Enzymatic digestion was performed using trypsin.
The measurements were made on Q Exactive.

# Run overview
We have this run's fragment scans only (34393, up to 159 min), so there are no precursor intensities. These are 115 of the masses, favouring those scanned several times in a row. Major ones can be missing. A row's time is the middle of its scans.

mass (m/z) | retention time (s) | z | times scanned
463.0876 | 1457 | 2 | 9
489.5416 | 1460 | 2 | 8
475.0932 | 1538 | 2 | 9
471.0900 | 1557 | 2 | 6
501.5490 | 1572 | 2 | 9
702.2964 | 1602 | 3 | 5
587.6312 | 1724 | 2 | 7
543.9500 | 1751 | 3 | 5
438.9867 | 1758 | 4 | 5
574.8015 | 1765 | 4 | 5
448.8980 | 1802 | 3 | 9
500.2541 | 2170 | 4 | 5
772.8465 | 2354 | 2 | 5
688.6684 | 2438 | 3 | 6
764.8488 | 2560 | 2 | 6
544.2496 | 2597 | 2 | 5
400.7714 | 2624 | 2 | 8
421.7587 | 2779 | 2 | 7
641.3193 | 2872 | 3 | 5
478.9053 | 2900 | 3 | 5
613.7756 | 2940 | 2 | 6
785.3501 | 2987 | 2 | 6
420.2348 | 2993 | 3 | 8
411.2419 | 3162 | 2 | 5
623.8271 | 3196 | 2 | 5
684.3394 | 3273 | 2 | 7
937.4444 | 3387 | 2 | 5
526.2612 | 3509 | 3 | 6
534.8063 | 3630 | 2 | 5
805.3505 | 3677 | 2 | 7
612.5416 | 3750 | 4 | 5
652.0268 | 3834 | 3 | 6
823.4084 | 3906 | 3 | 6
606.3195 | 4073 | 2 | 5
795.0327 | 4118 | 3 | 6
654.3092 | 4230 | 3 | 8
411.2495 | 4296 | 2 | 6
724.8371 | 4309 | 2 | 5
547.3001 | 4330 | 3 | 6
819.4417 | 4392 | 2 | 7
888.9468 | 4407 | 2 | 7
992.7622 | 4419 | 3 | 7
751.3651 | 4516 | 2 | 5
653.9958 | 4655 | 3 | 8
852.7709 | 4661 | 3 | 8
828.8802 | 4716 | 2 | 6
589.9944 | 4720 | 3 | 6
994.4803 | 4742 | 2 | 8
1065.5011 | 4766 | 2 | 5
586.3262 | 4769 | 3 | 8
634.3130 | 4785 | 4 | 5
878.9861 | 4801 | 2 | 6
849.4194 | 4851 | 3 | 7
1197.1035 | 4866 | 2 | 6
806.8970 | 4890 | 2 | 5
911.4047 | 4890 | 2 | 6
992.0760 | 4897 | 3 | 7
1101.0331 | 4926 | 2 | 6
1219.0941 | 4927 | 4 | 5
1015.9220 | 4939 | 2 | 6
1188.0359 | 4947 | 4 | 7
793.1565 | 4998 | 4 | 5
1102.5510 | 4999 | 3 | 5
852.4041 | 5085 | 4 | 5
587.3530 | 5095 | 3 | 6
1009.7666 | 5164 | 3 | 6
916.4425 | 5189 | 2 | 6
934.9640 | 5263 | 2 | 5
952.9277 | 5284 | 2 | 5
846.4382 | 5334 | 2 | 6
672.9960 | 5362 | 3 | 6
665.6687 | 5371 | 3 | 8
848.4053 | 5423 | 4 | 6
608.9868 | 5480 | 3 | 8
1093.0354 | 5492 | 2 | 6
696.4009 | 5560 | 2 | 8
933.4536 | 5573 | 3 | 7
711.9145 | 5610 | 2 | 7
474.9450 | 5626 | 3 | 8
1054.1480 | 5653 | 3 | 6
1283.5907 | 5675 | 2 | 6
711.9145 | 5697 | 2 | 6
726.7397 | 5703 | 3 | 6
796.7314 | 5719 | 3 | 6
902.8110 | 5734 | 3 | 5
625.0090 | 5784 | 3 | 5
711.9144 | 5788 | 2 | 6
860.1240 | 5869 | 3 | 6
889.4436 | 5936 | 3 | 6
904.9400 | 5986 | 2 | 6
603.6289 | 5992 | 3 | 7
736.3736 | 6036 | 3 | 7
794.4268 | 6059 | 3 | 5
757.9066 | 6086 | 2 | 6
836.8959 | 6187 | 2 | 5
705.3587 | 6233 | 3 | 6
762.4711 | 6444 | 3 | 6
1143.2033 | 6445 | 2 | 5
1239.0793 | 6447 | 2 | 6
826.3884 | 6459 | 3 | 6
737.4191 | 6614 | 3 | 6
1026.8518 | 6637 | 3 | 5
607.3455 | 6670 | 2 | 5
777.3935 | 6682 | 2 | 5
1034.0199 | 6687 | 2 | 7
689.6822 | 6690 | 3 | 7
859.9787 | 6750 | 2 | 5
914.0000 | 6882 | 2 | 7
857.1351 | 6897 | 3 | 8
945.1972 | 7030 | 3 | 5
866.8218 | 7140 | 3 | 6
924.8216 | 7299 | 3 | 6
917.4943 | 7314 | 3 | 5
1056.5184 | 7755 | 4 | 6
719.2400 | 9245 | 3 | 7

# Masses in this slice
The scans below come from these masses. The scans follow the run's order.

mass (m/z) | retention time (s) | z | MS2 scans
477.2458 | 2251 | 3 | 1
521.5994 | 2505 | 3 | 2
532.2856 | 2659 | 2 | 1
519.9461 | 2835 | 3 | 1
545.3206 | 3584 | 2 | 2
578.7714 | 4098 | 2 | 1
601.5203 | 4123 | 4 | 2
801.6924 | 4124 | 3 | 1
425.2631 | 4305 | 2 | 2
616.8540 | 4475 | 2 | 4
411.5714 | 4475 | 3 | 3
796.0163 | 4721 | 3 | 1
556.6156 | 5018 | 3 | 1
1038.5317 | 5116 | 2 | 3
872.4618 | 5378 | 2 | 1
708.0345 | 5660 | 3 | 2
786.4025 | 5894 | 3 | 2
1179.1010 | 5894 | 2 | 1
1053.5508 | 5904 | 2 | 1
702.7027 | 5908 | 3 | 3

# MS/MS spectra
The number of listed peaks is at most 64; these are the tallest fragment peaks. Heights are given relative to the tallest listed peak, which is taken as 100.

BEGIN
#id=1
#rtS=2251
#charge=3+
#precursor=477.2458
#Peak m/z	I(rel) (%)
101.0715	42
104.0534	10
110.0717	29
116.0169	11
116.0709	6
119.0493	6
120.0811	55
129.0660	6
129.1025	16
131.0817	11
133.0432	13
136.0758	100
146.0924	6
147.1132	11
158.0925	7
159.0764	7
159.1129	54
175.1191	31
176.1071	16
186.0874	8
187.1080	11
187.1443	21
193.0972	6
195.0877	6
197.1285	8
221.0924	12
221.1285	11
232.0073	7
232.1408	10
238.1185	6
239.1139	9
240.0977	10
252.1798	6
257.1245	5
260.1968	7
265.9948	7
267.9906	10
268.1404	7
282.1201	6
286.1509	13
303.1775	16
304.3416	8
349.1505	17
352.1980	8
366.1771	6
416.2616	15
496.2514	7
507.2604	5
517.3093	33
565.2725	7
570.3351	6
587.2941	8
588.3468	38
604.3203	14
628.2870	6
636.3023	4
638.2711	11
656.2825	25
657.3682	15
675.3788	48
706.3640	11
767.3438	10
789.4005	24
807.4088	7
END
Putative IDs:
- TLHGSC[Carbamidomethyl]VSATLQR (prob. 0.99)
Peak labels:
- imm Q, 101.0715
- imm H, 110.0717
- imm C(cam), 133.0432
- y1-NH3, 158.0925
- y1, 175.1191
- a2, 187.1443
- b2-H2O, 197.1285
- HGS internal, 282.1201
- y2-NH3, 286.1509
- y2, 303.1775
- b3, 352.1980
- y3, 416.2616
- b5, 496.2514
- y4, 517.3093
- y5-H2O, 570.3351
- y5, 588.3468
- a6, 628.2870
- b6-H2O, 638.2711
- b6, 656.2825
- y6-H2O, 657.3682
- y6, 675.3788

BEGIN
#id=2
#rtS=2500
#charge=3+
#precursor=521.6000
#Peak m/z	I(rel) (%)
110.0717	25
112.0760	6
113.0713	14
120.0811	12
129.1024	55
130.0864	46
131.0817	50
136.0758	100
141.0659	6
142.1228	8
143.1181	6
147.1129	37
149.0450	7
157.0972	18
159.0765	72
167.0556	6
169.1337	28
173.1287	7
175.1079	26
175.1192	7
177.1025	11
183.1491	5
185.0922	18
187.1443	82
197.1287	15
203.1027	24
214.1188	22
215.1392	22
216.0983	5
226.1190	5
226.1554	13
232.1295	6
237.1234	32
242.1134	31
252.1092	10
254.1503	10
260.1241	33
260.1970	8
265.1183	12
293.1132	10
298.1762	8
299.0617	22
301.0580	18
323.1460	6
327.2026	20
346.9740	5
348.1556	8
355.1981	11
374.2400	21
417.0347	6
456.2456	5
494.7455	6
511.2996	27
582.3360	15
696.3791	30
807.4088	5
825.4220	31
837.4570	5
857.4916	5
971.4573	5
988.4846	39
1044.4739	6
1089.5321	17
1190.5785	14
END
Putative IDs:
- TGTITTYENAHNLK (prob. 0.99)
Peak labels:
- imm H, 110.0717
- y1-H2O, 129.1024
- y1-NH3, 130.0864
- a2, 131.0817
- imm Y, 136.0758
- b2-H2O, 141.0659
- y1, 147.1129
- b2, 159.0765
- TT-CO internal, 175.1079
- TT-H2O internal, 185.0922
- TI-CO internal, 187.1443
- TI-H2O internal, 197.1287
- TT internal, 203.1027
- TI internal, 215.1392
- a3, 232.1295
- TY-CO internal, 237.1234
- b3-H2O, 242.1134
- HN internal, 252.1092
- b3, 260.1241
- y2, 260.1970
- TY internal, 265.1183
- YE internal, 293.1132
- NAH internal, 323.1460
- b4-H2O, 355.1981
- y3, 374.2400
- b5-H2O, 456.2456
- y8++, 494.7455
- y4, 511.2996
- y5, 582.3360
- y6, 696.3791
- y7-H2O, 807.4088
- y7, 825.4220
- y8-NH3, 971.4573
- y8, 988.4846
- y9, 1089.5321
- y10, 1190.5785

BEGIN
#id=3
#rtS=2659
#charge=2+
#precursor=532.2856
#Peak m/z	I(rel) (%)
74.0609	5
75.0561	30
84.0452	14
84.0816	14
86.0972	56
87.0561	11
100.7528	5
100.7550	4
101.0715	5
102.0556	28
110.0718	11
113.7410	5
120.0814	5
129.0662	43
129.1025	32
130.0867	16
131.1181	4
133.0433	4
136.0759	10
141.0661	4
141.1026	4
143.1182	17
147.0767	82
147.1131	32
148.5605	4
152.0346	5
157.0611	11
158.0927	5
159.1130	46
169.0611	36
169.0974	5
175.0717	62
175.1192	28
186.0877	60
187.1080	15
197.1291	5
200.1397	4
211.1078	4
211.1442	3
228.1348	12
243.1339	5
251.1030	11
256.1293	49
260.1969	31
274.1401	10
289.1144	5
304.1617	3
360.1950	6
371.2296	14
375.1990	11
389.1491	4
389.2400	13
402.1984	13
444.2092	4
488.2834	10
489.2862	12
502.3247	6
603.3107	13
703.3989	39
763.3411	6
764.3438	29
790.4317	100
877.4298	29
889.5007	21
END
Putative IDs:
- SSVSSNLELK (prob. 0.99)
Peak labels:
- imm E-H2O, 84.0452
- imm K-NH3, 84.0816
- imm L/I, 86.0972
- imm N, 87.0561
- imm E, 102.0556
- y1-H2O, 129.1025
- y1-NH3, 130.0867
- a2, 147.0767
- y1, 147.1131
- b2-H2O, 157.0611
- SV-CO internal, 159.1130
- SV-H2O internal, 169.0974
- b2, 175.0717
- SV internal, 187.1080
- NL-CO internal, 200.1397
- NL internal, 228.1348
- LE internal, 243.1339
- b3-H2O, 256.1293
- y2, 260.1969
- b3, 274.1401
- SSN internal, 289.1144
- y3-H2O, 371.2296
- y3, 389.2400
- SSNL internal, 402.1984
- SNLE internal, 444.2092
- y4, 502.3247
- y6, 703.3989
- y7, 790.4317
- y8, 889.5007

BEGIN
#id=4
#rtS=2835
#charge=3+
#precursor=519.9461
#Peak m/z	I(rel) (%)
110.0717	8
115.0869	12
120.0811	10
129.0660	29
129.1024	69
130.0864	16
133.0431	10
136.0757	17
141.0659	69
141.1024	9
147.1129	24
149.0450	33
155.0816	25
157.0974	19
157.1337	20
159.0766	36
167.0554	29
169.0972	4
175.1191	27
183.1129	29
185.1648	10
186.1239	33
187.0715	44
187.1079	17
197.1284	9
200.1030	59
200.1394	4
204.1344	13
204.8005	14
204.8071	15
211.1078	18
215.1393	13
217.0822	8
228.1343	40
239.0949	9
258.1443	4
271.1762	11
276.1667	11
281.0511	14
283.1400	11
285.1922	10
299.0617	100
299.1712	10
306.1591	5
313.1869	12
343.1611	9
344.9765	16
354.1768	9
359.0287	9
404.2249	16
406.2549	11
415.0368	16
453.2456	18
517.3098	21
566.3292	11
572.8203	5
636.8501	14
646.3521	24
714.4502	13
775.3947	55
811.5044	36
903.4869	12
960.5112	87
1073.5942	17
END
Putative IDs:
- ADVGAALGKEEIQTR (prob. 0.99)
Peak labels:
- a2, 159.0766
- y1, 175.1191
- b2, 187.0715
- GAA internal, 200.1030
- VGA internal, 228.1343
- a3, 258.1443
- y2, 276.1667
- VGAA internal, 299.1712
- GAAL internal, 313.1869
- b4, 343.1611
- y3, 404.2249
- y4, 517.3098
- y10++, 572.8203
- y12++, 636.8501
- y5, 646.3521
- y6, 775.3947
- y7, 903.4869
- y8, 960.5112
- y9, 1073.5942

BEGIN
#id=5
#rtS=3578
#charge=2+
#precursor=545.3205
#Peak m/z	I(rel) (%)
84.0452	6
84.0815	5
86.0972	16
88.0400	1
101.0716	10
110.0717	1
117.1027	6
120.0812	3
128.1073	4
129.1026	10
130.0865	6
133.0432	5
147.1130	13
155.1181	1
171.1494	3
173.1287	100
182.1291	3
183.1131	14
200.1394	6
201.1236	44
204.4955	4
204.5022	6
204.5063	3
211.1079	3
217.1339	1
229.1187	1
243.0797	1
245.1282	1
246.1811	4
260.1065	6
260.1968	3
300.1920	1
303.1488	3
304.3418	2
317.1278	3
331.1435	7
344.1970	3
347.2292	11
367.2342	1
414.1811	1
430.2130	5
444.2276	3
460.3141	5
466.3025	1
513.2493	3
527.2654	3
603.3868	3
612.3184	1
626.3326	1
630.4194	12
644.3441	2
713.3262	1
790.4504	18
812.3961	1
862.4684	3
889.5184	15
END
Putative IDs:
- TVVC[Carbamidomethyl]GIITVK (prob. 0.99)
Peak labels:
- imm K-NH3, 84.0815
- imm L/I, 86.0972
- y1-H2O, 129.1026
- y1-NH3, 130.0865
- imm C(cam), 133.0432
- y1, 147.1130
- a2, 173.1287
- b2-H2O, 183.1131
- b2, 201.1236
- y2, 246.1811
- VC[Carbamidomethyl] internal, 260.1065
- b3, 300.1920
- VC[Carbamidomethyl]G internal, 317.1278
- C[Carbamidomethyl]GI internal, 331.1435
- y3, 347.2292
- VC[Carbamidomethyl]GI internal, 430.2130
- C[Carbamidomethyl]GII internal, 444.2276
- y4, 460.3141
- b6-H2O, 612.3184
- y6, 630.4194
- y7, 790.4504
- y8, 889.5184

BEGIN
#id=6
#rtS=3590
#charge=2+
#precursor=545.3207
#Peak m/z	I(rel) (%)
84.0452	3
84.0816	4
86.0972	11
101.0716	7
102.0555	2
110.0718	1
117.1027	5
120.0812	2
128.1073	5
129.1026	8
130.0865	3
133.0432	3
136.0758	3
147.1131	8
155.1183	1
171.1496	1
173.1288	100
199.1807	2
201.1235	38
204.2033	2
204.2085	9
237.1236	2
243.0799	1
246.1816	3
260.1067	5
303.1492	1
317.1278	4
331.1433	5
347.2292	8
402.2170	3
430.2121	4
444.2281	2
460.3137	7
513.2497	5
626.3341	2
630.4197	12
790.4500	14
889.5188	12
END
The same precursor as scan 5 and at about the same time. Recurring here: that scan's b2, y1, y2, y3, y4, y6, y7 and y8.
Putative IDs:
- TVVC[Carbamidomethyl]GIITVK (prob. 0.99)
Peak labels:
- imm K-NH3, 84.0816
- imm L/I, 86.0972
- y1-H2O, 129.1026
- y1-NH3, 130.0865
- imm C(cam), 133.0432
- y1, 147.1131
- a2, 173.1288
- b2, 201.1235
- y2, 246.1816
- VC[Carbamidomethyl] internal, 260.1067
- VC[Carbamidomethyl]G internal, 317.1278
- C[Carbamidomethyl]GI internal, 331.1433
- y3, 347.2292
- VC[Carbamidomethyl]GI internal, 430.2121
- C[Carbamidomethyl]GII internal, 444.2281
- y4, 460.3137
- y6, 630.4197
- y7, 790.4500
- y8, 889.5188

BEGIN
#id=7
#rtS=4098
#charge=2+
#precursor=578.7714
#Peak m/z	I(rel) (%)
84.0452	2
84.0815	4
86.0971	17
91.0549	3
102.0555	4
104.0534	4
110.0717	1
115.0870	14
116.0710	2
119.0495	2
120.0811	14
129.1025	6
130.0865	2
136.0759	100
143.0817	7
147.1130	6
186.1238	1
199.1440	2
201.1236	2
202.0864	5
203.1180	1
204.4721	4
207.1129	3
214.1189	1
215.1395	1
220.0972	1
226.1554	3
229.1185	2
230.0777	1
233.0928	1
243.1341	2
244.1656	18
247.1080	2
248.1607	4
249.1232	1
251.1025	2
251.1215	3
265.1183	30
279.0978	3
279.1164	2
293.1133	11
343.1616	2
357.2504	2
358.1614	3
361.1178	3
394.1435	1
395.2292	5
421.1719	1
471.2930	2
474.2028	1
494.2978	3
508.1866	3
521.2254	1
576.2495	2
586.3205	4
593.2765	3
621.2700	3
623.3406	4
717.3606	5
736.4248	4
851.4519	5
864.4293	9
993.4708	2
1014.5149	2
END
Putative IDs:
- YEFMDNLPK (prob. 0.99)
Peak labels:
- imm E-H2O, 84.0452
- imm K-NH3, 84.0815
- imm L/I, 86.0971
- imm E, 102.0555
- imm M, 104.0534
- imm F, 120.0811
- y1-H2O, 129.1025
- y1-NH3, 130.0865
- imm Y, 136.0759
- y1, 147.1130
- y2-H2O, 226.1554
- DN internal, 230.0777
- y2, 244.1656
- FM-CO internal, 251.1215
- a2, 265.1183
- FM internal, 279.1164
- b2, 293.1133
- DNL internal, 343.1616
- y3, 357.2504
- MDN internal, 361.1178
- FMD internal, 394.1435
- y4, 471.2930
- MDNL internal, 474.2028
- FMDN internal, 508.1866
- y5, 586.3205
- y6, 717.3606
- y7, 864.4293
- y8, 993.4708
Probably co-isolated: AAYDIEVFTK, charge 2, m/z 578.80; its peaks: b2 143.0817, y2 248.1607, y3 395.2292, b4 421.1719, y4 494.2978, y5 623.3406, y6 736.4248, y7 851.4519, y8 1014.5149

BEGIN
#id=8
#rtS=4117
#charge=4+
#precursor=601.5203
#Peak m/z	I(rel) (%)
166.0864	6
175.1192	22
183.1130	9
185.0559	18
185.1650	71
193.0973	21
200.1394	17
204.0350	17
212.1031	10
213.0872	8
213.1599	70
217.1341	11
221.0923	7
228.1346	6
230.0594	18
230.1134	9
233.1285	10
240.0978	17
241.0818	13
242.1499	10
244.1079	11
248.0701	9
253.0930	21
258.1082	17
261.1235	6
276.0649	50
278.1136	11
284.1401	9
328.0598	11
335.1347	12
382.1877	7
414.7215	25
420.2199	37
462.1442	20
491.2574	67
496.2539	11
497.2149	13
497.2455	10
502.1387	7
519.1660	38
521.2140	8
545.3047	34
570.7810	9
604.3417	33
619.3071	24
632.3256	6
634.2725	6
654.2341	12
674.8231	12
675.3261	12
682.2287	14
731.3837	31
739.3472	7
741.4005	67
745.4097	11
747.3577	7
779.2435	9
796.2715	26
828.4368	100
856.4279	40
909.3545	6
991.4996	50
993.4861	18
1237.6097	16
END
Putative IDs:
- C[Carbamidomethyl]DWGYNIQEPFHDHLAGSTR (prob. 0.99)
Peak labels:
- y1, 175.1192
- GY-CO internal, 193.0973
- NI-CO internal, 200.1394
- GY internal, 221.0923
- NI internal, 228.1346
- QE-CO internal, 230.1134
- QE-H2O internal, 240.0978
- IQ internal, 242.1499
- WG internal, 244.1079
- a2, 248.0701
- HD internal, 253.0930
- QE internal, 258.1082
- b2, 276.0649
- YN internal, 278.1136
- GYN internal, 335.1347
- PFH internal, 382.1877
- y4, 420.2199
- b3, 462.1442
- y5, 491.2574
- PFHD internal, 497.2149
- y9++, 497.2455
- b4, 519.1660
- WGYN internal, 521.2140
- y10++, 570.7810
- y6, 604.3417
- y11++, 619.3071
- PFHDH internal, 634.2725
- a5, 654.2341
- y12-H2O++, 674.8231
- y12-H2O++ isotope, 675.3261
- b5, 682.2287
- y13-NH3++, 739.3472
- y7, 741.4005
- PFHDHL internal, 747.3577
- b6-NH3, 779.2435
- b6, 796.2715
- y8, 856.4279
- b7, 909.3545
- y9, 993.4861
- y11, 1237.6097

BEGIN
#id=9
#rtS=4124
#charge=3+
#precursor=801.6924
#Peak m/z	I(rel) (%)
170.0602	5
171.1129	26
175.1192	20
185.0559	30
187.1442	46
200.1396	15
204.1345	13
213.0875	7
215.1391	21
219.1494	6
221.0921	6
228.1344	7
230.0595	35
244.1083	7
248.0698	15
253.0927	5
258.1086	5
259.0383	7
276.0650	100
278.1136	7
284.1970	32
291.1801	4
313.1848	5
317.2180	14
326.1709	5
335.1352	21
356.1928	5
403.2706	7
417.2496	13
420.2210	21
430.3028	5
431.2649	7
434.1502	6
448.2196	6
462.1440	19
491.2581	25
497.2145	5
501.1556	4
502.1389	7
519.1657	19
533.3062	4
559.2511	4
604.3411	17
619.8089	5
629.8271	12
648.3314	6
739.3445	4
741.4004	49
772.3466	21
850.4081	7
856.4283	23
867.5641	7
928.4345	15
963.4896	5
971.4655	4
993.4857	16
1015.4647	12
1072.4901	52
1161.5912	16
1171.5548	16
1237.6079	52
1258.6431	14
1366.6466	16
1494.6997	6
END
Same neutral mass as scan 8, in a different charge state and at about the same time. The peaks in common include that scan's y1, y4, y5, y6, y7, y8, y9 and y11.
Putative IDs:
- C[Carbamidomethyl]DWGYNIQEPFHDHLAGSTR (prob. 0.99)
Peak labels:
- y1, 175.1192
- NI-CO internal, 200.1396
- GY internal, 221.0921
- NI internal, 228.1344
- WG internal, 244.1083
- a2, 248.0698
- HD internal, 253.0927
- QE internal, 258.1086
- b2, 276.0650
- YN internal, 278.1136
- GYN internal, 335.1352
- NIQ internal, 356.1928
- y4, 420.2210
- a3, 434.1502
- GYNI internal, 448.2196
- b3, 462.1440
- y5, 491.2581
- PFHD internal, 497.2145
- b4-H2O, 501.1556
- b4, 519.1657
- y6, 604.3411
- y13-NH3++, 739.3445
- y7, 741.4004
- y8, 856.4283
- y17++, 971.4655
- y9, 993.4857
- y11, 1237.6079
- y12, 1366.6466
- y13, 1494.6997

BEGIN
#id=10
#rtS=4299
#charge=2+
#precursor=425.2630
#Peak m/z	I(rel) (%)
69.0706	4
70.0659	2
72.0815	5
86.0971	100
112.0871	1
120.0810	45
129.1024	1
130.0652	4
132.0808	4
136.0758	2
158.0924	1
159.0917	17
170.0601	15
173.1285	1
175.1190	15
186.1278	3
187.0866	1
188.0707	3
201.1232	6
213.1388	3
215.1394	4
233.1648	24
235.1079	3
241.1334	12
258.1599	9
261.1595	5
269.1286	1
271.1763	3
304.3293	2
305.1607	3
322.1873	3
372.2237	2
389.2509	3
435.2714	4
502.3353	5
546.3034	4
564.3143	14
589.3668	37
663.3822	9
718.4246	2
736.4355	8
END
Putative IDs:
- IFSLTLR (prob. 0.60)
- LFSLTLR (prob. 0.35)
Peak labels, assuming the first:
- imm L/I, 86.0971
- imm R-NH3, 112.0871
- imm F, 120.0810
- y1-NH3, 158.0924
- SL-CO internal, 173.1285
- y1, 175.1190
- SL internal, 201.1232
- LT internal, 215.1394
- a2, 233.1648
- FS internal, 235.1079
- b2, 261.1595
- y2-NH3, 271.1763
- y3-NH3, 372.2237
- y3, 389.2509
- y4, 502.3353
- y5, 589.3668
- y6-H2O, 718.4246
- y6, 736.4355

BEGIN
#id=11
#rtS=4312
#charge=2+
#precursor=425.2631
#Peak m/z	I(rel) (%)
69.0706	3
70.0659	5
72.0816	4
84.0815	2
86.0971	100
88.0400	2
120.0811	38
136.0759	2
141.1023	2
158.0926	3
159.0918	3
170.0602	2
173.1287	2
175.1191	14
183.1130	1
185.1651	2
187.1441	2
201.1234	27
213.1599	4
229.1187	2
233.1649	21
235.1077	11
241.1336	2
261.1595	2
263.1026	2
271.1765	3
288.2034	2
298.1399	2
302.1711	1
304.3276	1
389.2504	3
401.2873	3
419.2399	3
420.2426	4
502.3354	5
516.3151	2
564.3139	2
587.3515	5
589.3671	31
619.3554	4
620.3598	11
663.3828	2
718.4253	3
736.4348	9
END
Putative IDs:
- IFSLTLR (prob. 0.60)
- LFSLTLR (prob. 0.35)
Peak labels, assuming the first:
- imm L/I, 86.0971
- imm F, 120.0811
- y1-NH3, 158.0926
- SL-CO internal, 173.1287
- y1, 175.1191
- SL-H2O internal, 183.1130
- SL internal, 201.1234
- a2, 233.1649
- FS internal, 235.1077
- b2, 261.1595
- y2-NH3, 271.1765
- y2, 288.2034
- SLT internal, 302.1711
- y3, 389.2504
- y4, 502.3354
- y5, 589.3671
- y6-H2O, 718.4253
- y6, 736.4348

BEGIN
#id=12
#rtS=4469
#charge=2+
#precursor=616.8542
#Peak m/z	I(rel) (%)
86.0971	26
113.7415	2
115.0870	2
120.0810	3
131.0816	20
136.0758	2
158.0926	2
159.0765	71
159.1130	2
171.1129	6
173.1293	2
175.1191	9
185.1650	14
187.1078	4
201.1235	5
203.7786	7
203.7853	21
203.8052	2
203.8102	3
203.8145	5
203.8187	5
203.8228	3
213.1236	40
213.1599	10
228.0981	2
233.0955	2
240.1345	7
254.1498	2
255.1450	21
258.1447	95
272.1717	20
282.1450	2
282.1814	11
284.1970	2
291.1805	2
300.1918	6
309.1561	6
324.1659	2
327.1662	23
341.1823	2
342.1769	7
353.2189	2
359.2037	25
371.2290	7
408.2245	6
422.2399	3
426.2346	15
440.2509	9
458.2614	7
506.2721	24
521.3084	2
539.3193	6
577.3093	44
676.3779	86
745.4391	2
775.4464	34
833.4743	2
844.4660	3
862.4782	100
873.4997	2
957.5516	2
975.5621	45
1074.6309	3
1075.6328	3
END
Putative IDs:
- SAVLSVVAFSPR (prob. 0.99)
Peak labels:
- imm L/I, 86.0971
- imm F, 120.0810
- a2, 131.0816
- y1-NH3, 158.0926
- b2, 159.0765
- SV-CO internal, 159.1130
- AV internal, 171.1129
- LS-CO internal, 173.1293
- y1, 175.1191
- VL-CO internal, 185.1650
- SV internal, 187.1078
- LS internal, 201.1235
- VL internal, 213.1599
- b3-H2O, 240.1345
- y2-NH3, 255.1450
- b3, 258.1447
- y2, 272.1717
- VLS-H2O internal, 282.1814
- AVL internal, 284.1970
- VLS internal, 300.1918
- y3-NH3, 342.1769
- b4-H2O, 353.2189
- y3, 359.2037
- b4, 371.2290
- b5-H2O, 440.2509
- b5, 458.2614
- y4, 506.2721
- b6-H2O, 539.3193
- y5, 577.3093
- y6, 676.3779
- y7, 775.4464
- y8-H2O, 844.4660
- y8, 862.4782
- y9-H2O, 957.5516
- y9, 975.5621
- y10, 1074.6309
- y10 isotope, 1075.6328

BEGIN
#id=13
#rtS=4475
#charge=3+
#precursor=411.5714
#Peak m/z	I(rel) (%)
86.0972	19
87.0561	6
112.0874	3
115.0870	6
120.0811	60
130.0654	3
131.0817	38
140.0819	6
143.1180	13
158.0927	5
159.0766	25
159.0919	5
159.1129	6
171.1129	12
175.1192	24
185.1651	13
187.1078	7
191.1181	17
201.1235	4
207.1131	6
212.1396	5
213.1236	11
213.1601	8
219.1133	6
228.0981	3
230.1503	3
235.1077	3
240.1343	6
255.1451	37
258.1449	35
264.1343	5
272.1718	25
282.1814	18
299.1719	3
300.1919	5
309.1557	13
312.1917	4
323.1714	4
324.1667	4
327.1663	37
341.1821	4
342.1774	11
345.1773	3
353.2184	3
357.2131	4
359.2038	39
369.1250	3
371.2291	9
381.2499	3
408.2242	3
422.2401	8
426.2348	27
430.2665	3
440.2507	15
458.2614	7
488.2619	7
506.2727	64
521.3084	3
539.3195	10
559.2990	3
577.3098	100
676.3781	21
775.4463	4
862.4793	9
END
Same neutral mass as scan 12, at another charge and at about the same time. Shared peaks include that scan's y1, y2, y3, y4, y5, y6, y7 and y8.
Putative IDs:
- SAVLSVVAFSPR (prob. 0.99)
Peak labels:
- imm L/I, 86.0972
- imm R-NH3, 112.0874
- imm F, 120.0811
- a2, 131.0817
- AV-CO internal, 143.1180
- y1-NH3, 158.0927
- b2, 159.0766
- SV-CO internal, 159.1129
- AV internal, 171.1129
- y1, 175.1192
- VL-CO internal, 185.1651
- SV internal, 187.1078
- AF-CO internal, 191.1181
- LS internal, 201.1235
- FS-CO internal, 207.1131
- VL internal, 213.1601
- AF internal, 219.1133
- a3, 230.1503
- FS internal, 235.1077
- b3-H2O, 240.1343
- y2-NH3, 255.1451
- b3, 258.1449
- y2, 272.1718
- VLS-H2O internal, 282.1814
- VLS internal, 300.1919
- y3-NH3, 342.1774
- b4-H2O, 353.2184
- SVVA internal, 357.2131
- y3, 359.2038
- b4, 371.2291
- a5, 430.2665
- b5-H2O, 440.2507
- b5, 458.2614
- y4-H2O, 488.2619
- y4, 506.2727
- b6-H2O, 539.3195
- y5-H2O, 559.2990
- y5, 577.3098
- y6, 676.3781
- y7, 775.4463
- y8, 862.4793

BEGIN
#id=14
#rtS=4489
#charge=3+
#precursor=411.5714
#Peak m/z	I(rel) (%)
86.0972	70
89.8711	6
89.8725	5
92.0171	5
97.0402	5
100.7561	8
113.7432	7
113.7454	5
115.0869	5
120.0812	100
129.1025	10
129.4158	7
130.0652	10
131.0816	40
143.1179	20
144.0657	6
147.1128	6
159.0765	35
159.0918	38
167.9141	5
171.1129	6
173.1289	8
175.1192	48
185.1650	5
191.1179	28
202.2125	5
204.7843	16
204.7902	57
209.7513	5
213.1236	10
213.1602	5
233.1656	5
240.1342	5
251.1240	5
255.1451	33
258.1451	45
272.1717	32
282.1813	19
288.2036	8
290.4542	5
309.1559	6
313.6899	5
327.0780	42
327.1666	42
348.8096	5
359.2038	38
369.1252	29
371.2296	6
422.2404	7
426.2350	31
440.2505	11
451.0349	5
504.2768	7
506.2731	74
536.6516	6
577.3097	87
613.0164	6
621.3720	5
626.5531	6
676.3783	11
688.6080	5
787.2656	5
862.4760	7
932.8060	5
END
The same precursor as scan 13 and at about the same time. The peaks in common include scan 13's b4, y1, y2, y3, y4, y5, y6 and y8.
Putative IDs:
- SAVLSVVAFSPR (prob. 0.99)
Peak labels:
- imm L/I, 86.0972
- imm F, 120.0812
- a2, 131.0816
- AV-CO internal, 143.1179
- b2, 159.0765
- AV internal, 171.1129
- y1, 175.1192
- VL-CO internal, 185.1650
- VL internal, 213.1602
- b3-H2O, 240.1342
- y2-NH3, 255.1451
- b3, 258.1451
- y2, 272.1717
- y3, 359.2038
- b4, 371.2296
- b5-H2O, 440.2505
- y4, 506.2731
- y5, 577.3097
- y6, 676.3783
- y8, 862.4760

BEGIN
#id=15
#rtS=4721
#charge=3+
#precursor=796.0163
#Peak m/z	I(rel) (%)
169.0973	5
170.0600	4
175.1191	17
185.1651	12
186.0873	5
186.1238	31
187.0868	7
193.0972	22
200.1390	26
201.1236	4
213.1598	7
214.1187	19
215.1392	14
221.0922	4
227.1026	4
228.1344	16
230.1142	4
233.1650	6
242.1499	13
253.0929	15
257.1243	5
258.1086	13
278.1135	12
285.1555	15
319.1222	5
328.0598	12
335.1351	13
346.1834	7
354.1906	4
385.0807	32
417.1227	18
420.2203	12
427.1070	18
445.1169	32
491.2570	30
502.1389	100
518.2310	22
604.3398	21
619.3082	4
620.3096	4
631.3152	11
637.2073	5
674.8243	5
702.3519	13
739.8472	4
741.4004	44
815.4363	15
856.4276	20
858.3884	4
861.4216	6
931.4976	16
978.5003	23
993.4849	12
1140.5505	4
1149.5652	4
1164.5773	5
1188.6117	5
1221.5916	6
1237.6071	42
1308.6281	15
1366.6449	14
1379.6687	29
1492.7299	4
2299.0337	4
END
Against scan 8, the neutral mass is about 17.03 Da lighter. Shared peaks include that scan's y4, y5, y6, y7, y8, y9, y11 and y11++. Moved by the same mass: scan 8's b3 to 445.1169, b4 to 502.1389.
Putative IDs:
- C[Pyro-carbamidomethyl]DWGYNIQEPFHDHLAGSTR (prob. 0.70)
Peak labels:
- y1, 175.1191
- GY-CO internal, 193.0972
- NI-CO internal, 200.1390
- GY internal, 221.0922
- EP internal, 227.1026
- NI internal, 228.1344
- QE-CO internal, 230.1142
- IQ internal, 242.1499
- HD internal, 253.0929
- QE internal, 258.1086
- YN internal, 278.1135
- GYN internal, 335.1351
- a3, 417.1227
- y4, 420.2203
- b3-H2O, 427.1070
- b3, 445.1169
- y5, 491.2570
- b4, 502.1389
- y6, 604.3398
- y11++, 619.3082
- y12-H2O++, 674.8243
- y7, 741.4004
- y8, 856.4276
- y15++, 861.4216
- y9, 993.4849
- y10, 1140.5505
- y11, 1237.6071
- y12, 1366.6449

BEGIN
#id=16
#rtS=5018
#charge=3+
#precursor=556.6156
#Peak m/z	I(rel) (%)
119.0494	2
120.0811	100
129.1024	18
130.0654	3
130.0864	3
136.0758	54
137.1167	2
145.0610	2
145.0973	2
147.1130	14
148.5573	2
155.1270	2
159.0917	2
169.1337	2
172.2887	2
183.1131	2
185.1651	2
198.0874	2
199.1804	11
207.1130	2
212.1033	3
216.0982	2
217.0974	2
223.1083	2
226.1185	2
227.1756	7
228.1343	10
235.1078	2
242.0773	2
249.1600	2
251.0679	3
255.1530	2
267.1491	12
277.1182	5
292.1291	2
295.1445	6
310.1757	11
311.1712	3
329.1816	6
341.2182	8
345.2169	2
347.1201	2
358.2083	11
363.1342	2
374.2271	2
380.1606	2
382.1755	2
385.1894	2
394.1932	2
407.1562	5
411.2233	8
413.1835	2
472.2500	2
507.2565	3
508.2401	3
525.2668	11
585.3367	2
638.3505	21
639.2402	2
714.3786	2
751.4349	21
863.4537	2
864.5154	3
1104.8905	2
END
Putative IDs:
- FFSGDSYIILNTYK (prob. 0.99)
Peak labels:
- imm F, 120.0811
- y1-H2O, 129.1024
- y1-NH3, 130.0864
- imm Y, 136.0758
- SG internal, 145.0610
- y1, 147.1130
- NT-H2O internal, 198.0874
- II-CO internal, 199.1804
- FS-CO internal, 207.1130
- NT internal, 216.0982
- FS-H2O internal, 217.0974
- II internal, 227.1756
- LN internal, 228.1343
- FS internal, 235.1078
- a2, 267.1491
- FSG internal, 292.1291
- b2, 295.1445
- y2, 310.1757
- LNT-H2O internal, 311.1712
- LNT internal, 329.1816
- ILN internal, 341.2182
- SGDS internal, 347.1201
- b3, 382.1755
- y3-NH3, 394.1932
- FSGD internal, 407.1562
- y3, 411.2233
- y4-H2O, 507.2565
- y4-NH3, 508.2401
- y4, 525.2668
- y5, 638.3505
- y6, 751.4349
- y7, 864.5154

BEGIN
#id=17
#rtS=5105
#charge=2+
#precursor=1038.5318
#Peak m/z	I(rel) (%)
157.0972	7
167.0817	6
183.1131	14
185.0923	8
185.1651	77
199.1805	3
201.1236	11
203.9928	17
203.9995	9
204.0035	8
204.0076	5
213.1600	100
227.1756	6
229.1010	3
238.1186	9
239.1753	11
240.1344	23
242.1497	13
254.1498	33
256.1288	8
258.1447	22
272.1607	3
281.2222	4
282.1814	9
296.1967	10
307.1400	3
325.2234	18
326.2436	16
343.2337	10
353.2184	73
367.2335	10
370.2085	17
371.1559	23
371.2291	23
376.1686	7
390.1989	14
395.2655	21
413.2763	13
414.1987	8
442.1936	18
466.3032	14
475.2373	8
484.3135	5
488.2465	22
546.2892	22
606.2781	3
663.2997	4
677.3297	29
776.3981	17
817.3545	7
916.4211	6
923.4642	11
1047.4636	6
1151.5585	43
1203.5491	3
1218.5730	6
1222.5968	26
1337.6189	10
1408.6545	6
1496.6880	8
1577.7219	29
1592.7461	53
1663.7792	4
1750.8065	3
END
Putative IDs:
- VIISAPSADAPMFVMGVNEK (prob. 0.99)
Peak labels:
- GV internal, 157.0972
- PS-H2O internal, 167.0817
- IS-H2O internal, 183.1131
- PS internal, 185.0923
- a2, 185.1651
- II-CO internal, 199.1805
- IS internal, 201.1236
- b2, 213.1600
- II internal, 227.1756
- PM internal, 229.1010
- SAP-H2O internal, 238.1186
- ISA-H2O internal, 254.1498
- SAP internal, 256.1288
- y2-H2O, 258.1447
- ISA internal, 272.1607
- b3, 326.2436
- PSAD internal, 371.1559
- PMF internal, 376.1686
- y3, 390.1989
- b4-H2O, 395.2655
- b4, 413.2763
- PSADA internal, 442.1936
- b5-H2O, 466.3032
- PMFV internal, 475.2373
- b5, 484.3135
- y5, 546.2892
- PMFVM internal, 606.2781
- PMFVMG internal, 663.2997
- y6, 677.3297
- y7, 776.3981
- y8, 923.4642
- y10, 1151.5585
- y11, 1222.5968
- y12, 1337.6189
- y13, 1408.6545
- y15, 1592.7461
- y16, 1663.7792
- y17, 1750.8065

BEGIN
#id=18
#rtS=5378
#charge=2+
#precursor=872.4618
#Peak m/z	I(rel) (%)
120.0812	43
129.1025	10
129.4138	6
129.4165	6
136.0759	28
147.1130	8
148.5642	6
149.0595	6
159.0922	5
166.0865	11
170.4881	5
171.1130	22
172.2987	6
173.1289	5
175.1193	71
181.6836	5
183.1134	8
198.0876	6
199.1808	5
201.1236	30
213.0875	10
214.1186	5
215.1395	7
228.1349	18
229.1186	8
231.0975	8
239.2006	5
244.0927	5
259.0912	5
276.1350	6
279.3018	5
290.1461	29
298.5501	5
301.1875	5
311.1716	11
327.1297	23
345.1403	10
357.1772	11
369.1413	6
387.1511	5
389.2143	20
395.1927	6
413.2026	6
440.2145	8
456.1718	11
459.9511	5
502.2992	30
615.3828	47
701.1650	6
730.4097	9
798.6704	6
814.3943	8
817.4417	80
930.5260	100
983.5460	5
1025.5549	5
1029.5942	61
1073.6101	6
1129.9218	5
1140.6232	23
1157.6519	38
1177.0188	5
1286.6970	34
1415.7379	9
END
Putative IDs:
- IGGTEEQVLSDILVDR (prob. 0.99)
Peak labels:
- b2, 171.1130
- LS-CO internal, 173.1289
- y1, 175.1193
- LS-H2O internal, 183.1134
- LS internal, 201.1236
- TE-H2O internal, 213.0875
- b3, 228.1349
- DI internal, 229.1186
- TE internal, 231.0975
- EE internal, 259.0912
- y2, 290.1461
- b4-H2O, 311.1716
- GGTE internal, 345.1403
- EQV internal, 357.1772
- EEQ-H2O internal, 369.1413
- EEQ internal, 387.1511
- y3, 389.2143
- b5-H2O, 440.2145
- y4, 502.2992
- y5, 615.3828
- y6, 730.4097
- b8, 814.3943
- y7, 817.4417
- y8, 930.5260
- y9, 1029.5942
- y10-NH3, 1140.6232
- y10, 1157.6519
- y11, 1286.6970
- y12, 1415.7379

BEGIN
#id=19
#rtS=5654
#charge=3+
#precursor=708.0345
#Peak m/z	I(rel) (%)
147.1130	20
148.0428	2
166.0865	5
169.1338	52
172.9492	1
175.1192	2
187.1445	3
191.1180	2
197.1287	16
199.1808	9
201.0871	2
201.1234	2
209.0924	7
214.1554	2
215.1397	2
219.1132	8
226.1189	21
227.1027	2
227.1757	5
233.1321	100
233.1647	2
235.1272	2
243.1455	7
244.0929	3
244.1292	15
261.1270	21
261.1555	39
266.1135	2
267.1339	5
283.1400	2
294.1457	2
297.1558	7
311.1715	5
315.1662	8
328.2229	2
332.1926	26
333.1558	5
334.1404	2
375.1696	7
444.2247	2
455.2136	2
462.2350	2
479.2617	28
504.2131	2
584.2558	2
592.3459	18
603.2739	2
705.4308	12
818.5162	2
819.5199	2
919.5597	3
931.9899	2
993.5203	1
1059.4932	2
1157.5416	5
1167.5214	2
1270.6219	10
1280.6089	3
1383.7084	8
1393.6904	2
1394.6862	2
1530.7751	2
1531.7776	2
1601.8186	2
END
Putative IDs:
- M[Oxidation]LNEDELRDATLLIFANK (prob. 0.99)
Peak labels:
- y1, 147.1130
- TL-CO internal, 187.1445
- FA-CO internal, 191.1180
- b2-CH4SO, 197.1287
- LL-CO internal, 199.1808
- TL internal, 215.1397
- FA internal, 219.1132
- LL internal, 227.1757
- a2, 233.1321
- y2-H2O, 243.1455
- NE internal, 244.0929
- y2-NH3, 244.1292
- b2, 261.1270
- y2, 261.1555
- b3-CH4SO, 311.1715
- y3-NH3, 315.1662
- TLL internal, 328.2229
- y3, 332.1926
- FAN internal, 333.1558
- b3, 375.1696
- y4-NH3, 462.2350
- y4, 479.2617
- b4, 504.2131
- y5, 592.3459
- y6, 705.4308
- y7, 818.5162
- y8, 919.5597

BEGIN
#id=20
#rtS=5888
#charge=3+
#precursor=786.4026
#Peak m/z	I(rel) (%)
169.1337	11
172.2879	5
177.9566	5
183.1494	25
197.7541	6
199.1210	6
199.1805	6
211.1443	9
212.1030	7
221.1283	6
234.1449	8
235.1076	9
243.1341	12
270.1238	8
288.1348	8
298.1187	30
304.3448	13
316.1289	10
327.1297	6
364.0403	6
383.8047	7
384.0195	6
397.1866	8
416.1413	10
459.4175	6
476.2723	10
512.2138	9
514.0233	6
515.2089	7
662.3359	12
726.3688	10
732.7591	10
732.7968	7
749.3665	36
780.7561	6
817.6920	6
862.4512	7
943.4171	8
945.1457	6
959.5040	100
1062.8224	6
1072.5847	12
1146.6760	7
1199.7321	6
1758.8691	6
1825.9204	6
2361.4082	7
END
Putative IDs:
- EWVDANDIGATIIPLSGELESK (prob. 0.90)
Peak labels:
- IP-CO internal, 183.1494
- IP internal, 211.1443
- y2, 234.1449
- EL internal, 243.1341
- a2, 288.1348
- b2-H2O, 298.1187
- b2, 316.1289
- b3-H2O, 397.1866
- DAND internal, 416.1413
- y4, 476.2723
- b4-H2O, 512.2138
- y6, 662.3359
- y7, 749.3665
- y8, 862.4512
- b8, 943.4171
- y9, 959.5040
- y10, 1072.5847

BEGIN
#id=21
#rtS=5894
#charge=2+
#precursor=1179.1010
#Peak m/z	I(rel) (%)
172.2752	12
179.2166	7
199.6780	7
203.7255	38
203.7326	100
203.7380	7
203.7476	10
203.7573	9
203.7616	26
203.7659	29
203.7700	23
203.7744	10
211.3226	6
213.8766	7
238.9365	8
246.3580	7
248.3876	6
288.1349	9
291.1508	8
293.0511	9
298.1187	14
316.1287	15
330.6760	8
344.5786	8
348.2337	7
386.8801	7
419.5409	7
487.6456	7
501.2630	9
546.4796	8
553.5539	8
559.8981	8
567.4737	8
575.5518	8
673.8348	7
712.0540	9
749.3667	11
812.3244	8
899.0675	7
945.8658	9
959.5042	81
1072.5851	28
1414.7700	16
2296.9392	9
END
The same neutral mass as scan 20, in a different charge state and at about the same time. Shared peaks include scan 20's b2, y7, y9 and y10.
Putative IDs:
- EWVDANDIGATIIPLSGELESK (prob. 0.60)
Peak labels:
- a2, 288.1349
- b2-H2O, 298.1187
- b2, 316.1287
- y7, 749.3667
- b7-H2O, 812.3244
- y9, 959.5042
- y10, 1072.5851
- y14, 1414.7700

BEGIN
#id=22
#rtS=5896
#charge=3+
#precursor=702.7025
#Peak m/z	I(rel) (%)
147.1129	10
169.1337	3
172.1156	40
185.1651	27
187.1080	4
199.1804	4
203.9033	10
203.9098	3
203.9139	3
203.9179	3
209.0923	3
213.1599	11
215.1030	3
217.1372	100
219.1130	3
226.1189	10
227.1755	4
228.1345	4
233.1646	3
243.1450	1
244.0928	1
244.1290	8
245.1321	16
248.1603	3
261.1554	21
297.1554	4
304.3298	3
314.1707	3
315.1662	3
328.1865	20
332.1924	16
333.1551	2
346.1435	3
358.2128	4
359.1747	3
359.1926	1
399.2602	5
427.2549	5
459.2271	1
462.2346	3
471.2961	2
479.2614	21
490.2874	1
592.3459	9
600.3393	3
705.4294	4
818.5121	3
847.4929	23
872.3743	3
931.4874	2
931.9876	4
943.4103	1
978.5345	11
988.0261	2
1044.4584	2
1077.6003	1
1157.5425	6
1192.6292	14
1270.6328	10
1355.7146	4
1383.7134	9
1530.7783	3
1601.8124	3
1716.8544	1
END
Against scan 19, the neutral mass is about 16.00 Da lighter. Shared peaks include that scan's y1, y2, y3, y4, y5, y6 and y7. Shifted by that mass: that scan's b2 to 245.1321, b3 to 359.1747.
Putative IDs:
- MLNEDELRDATLLIFANK (prob. 0.99)
Peak labels:
- y1, 147.1129
- LL-CO internal, 199.1804
- a2, 217.1372
- FA internal, 219.1130
- LL internal, 227.1755
- LN internal, 228.1345
- y2-H2O, 243.1450
- NE internal, 244.0928
- y2-NH3, 244.1290
- b2, 245.1321
- y2, 261.1554
- y3-NH3, 315.1662
- y3, 332.1924
- FAN internal, 333.1551
- b3, 359.1747
- ATLL internal, 399.2602
- y4-NH3, 462.2346
- y4, 479.2614
- y5, 592.3459
- y6, 705.4294
- y7, 818.5121
- y16++, 931.4874
- y16++ isotope, 931.9876
- y17++, 988.0261

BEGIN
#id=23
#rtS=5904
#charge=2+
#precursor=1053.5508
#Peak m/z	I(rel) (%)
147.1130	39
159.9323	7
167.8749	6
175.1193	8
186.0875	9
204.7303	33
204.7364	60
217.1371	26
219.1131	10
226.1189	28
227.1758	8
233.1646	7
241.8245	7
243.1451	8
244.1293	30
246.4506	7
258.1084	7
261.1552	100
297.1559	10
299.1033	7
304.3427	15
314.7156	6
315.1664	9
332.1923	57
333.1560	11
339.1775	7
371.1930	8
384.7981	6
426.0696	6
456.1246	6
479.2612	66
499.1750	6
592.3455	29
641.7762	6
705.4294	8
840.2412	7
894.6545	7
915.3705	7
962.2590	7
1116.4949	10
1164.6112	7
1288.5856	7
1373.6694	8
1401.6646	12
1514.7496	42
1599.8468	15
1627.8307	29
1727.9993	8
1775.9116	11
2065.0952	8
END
The same neutral mass as scan 22, in a different charge state and at about the same time. Shared peaks include scan 22's y1, y2, y3, y4, y5 and y6.
Putative IDs:
- MLNEDELRDATLLIFANK (prob. 0.90)
Peak labels:
- y1, 147.1130
- AN internal, 186.0875
- a2, 217.1371
- FA internal, 219.1131
- LL internal, 227.1758
- y2-H2O, 243.1451
- y2-NH3, 244.1293
- y2, 261.1552
- y3-NH3, 315.1664
- y3, 332.1923
- FAN internal, 333.1560
- y4, 479.2612
- y5, 592.3455
- y6, 705.4294
- b9, 1116.4949
- b11, 1288.5856
- a12, 1373.6694
- b12, 1401.6646
- b13, 1514.7496
- a14, 1599.8468
- b14, 1627.8307

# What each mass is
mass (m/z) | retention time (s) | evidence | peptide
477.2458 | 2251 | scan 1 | TLHGSC[Carbamidomethyl]VSATLQR
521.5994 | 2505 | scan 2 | TGTITTYENAHNLK
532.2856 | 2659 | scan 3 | SSVSSNLELK
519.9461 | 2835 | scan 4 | ADVGAALGKEEIQTR
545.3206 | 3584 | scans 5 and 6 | TVVC[Carbamidomethyl]GIITVK
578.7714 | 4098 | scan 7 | YEFMDNLPK
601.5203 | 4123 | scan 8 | C[Carbamidomethyl]DWGYNIQEPFHDHLAGSTR
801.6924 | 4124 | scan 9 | C[Carbamidomethyl]DWGYNIQEPFHDHLAGSTR
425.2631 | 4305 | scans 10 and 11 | IFSLTLR (I or L uncertain)
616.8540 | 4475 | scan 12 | SAVLSVVAFSPR
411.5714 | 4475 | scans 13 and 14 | SAVLSVVAFSPR
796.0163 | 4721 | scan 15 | C[Pyro-carbamidomethyl]DWGYNIQEPFHDHLAGSTR (uncertain)
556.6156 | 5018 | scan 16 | FFSGDSYIILNTYK
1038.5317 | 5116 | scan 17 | VIISAPSADAPMFVMGVNEK
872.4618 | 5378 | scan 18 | IGGTEEQVLSDILVDR
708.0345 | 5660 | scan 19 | M[Oxidation]LNEDELRDATLLIFANK
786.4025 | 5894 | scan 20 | EWVDANDIGATIIPLSGELESK
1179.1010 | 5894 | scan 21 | EWVDANDIGATIIPLSGELESK (uncertain)
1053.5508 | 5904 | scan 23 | MLNEDELRDATLLIFANK
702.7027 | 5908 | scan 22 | MLNEDELRDATLLIFANK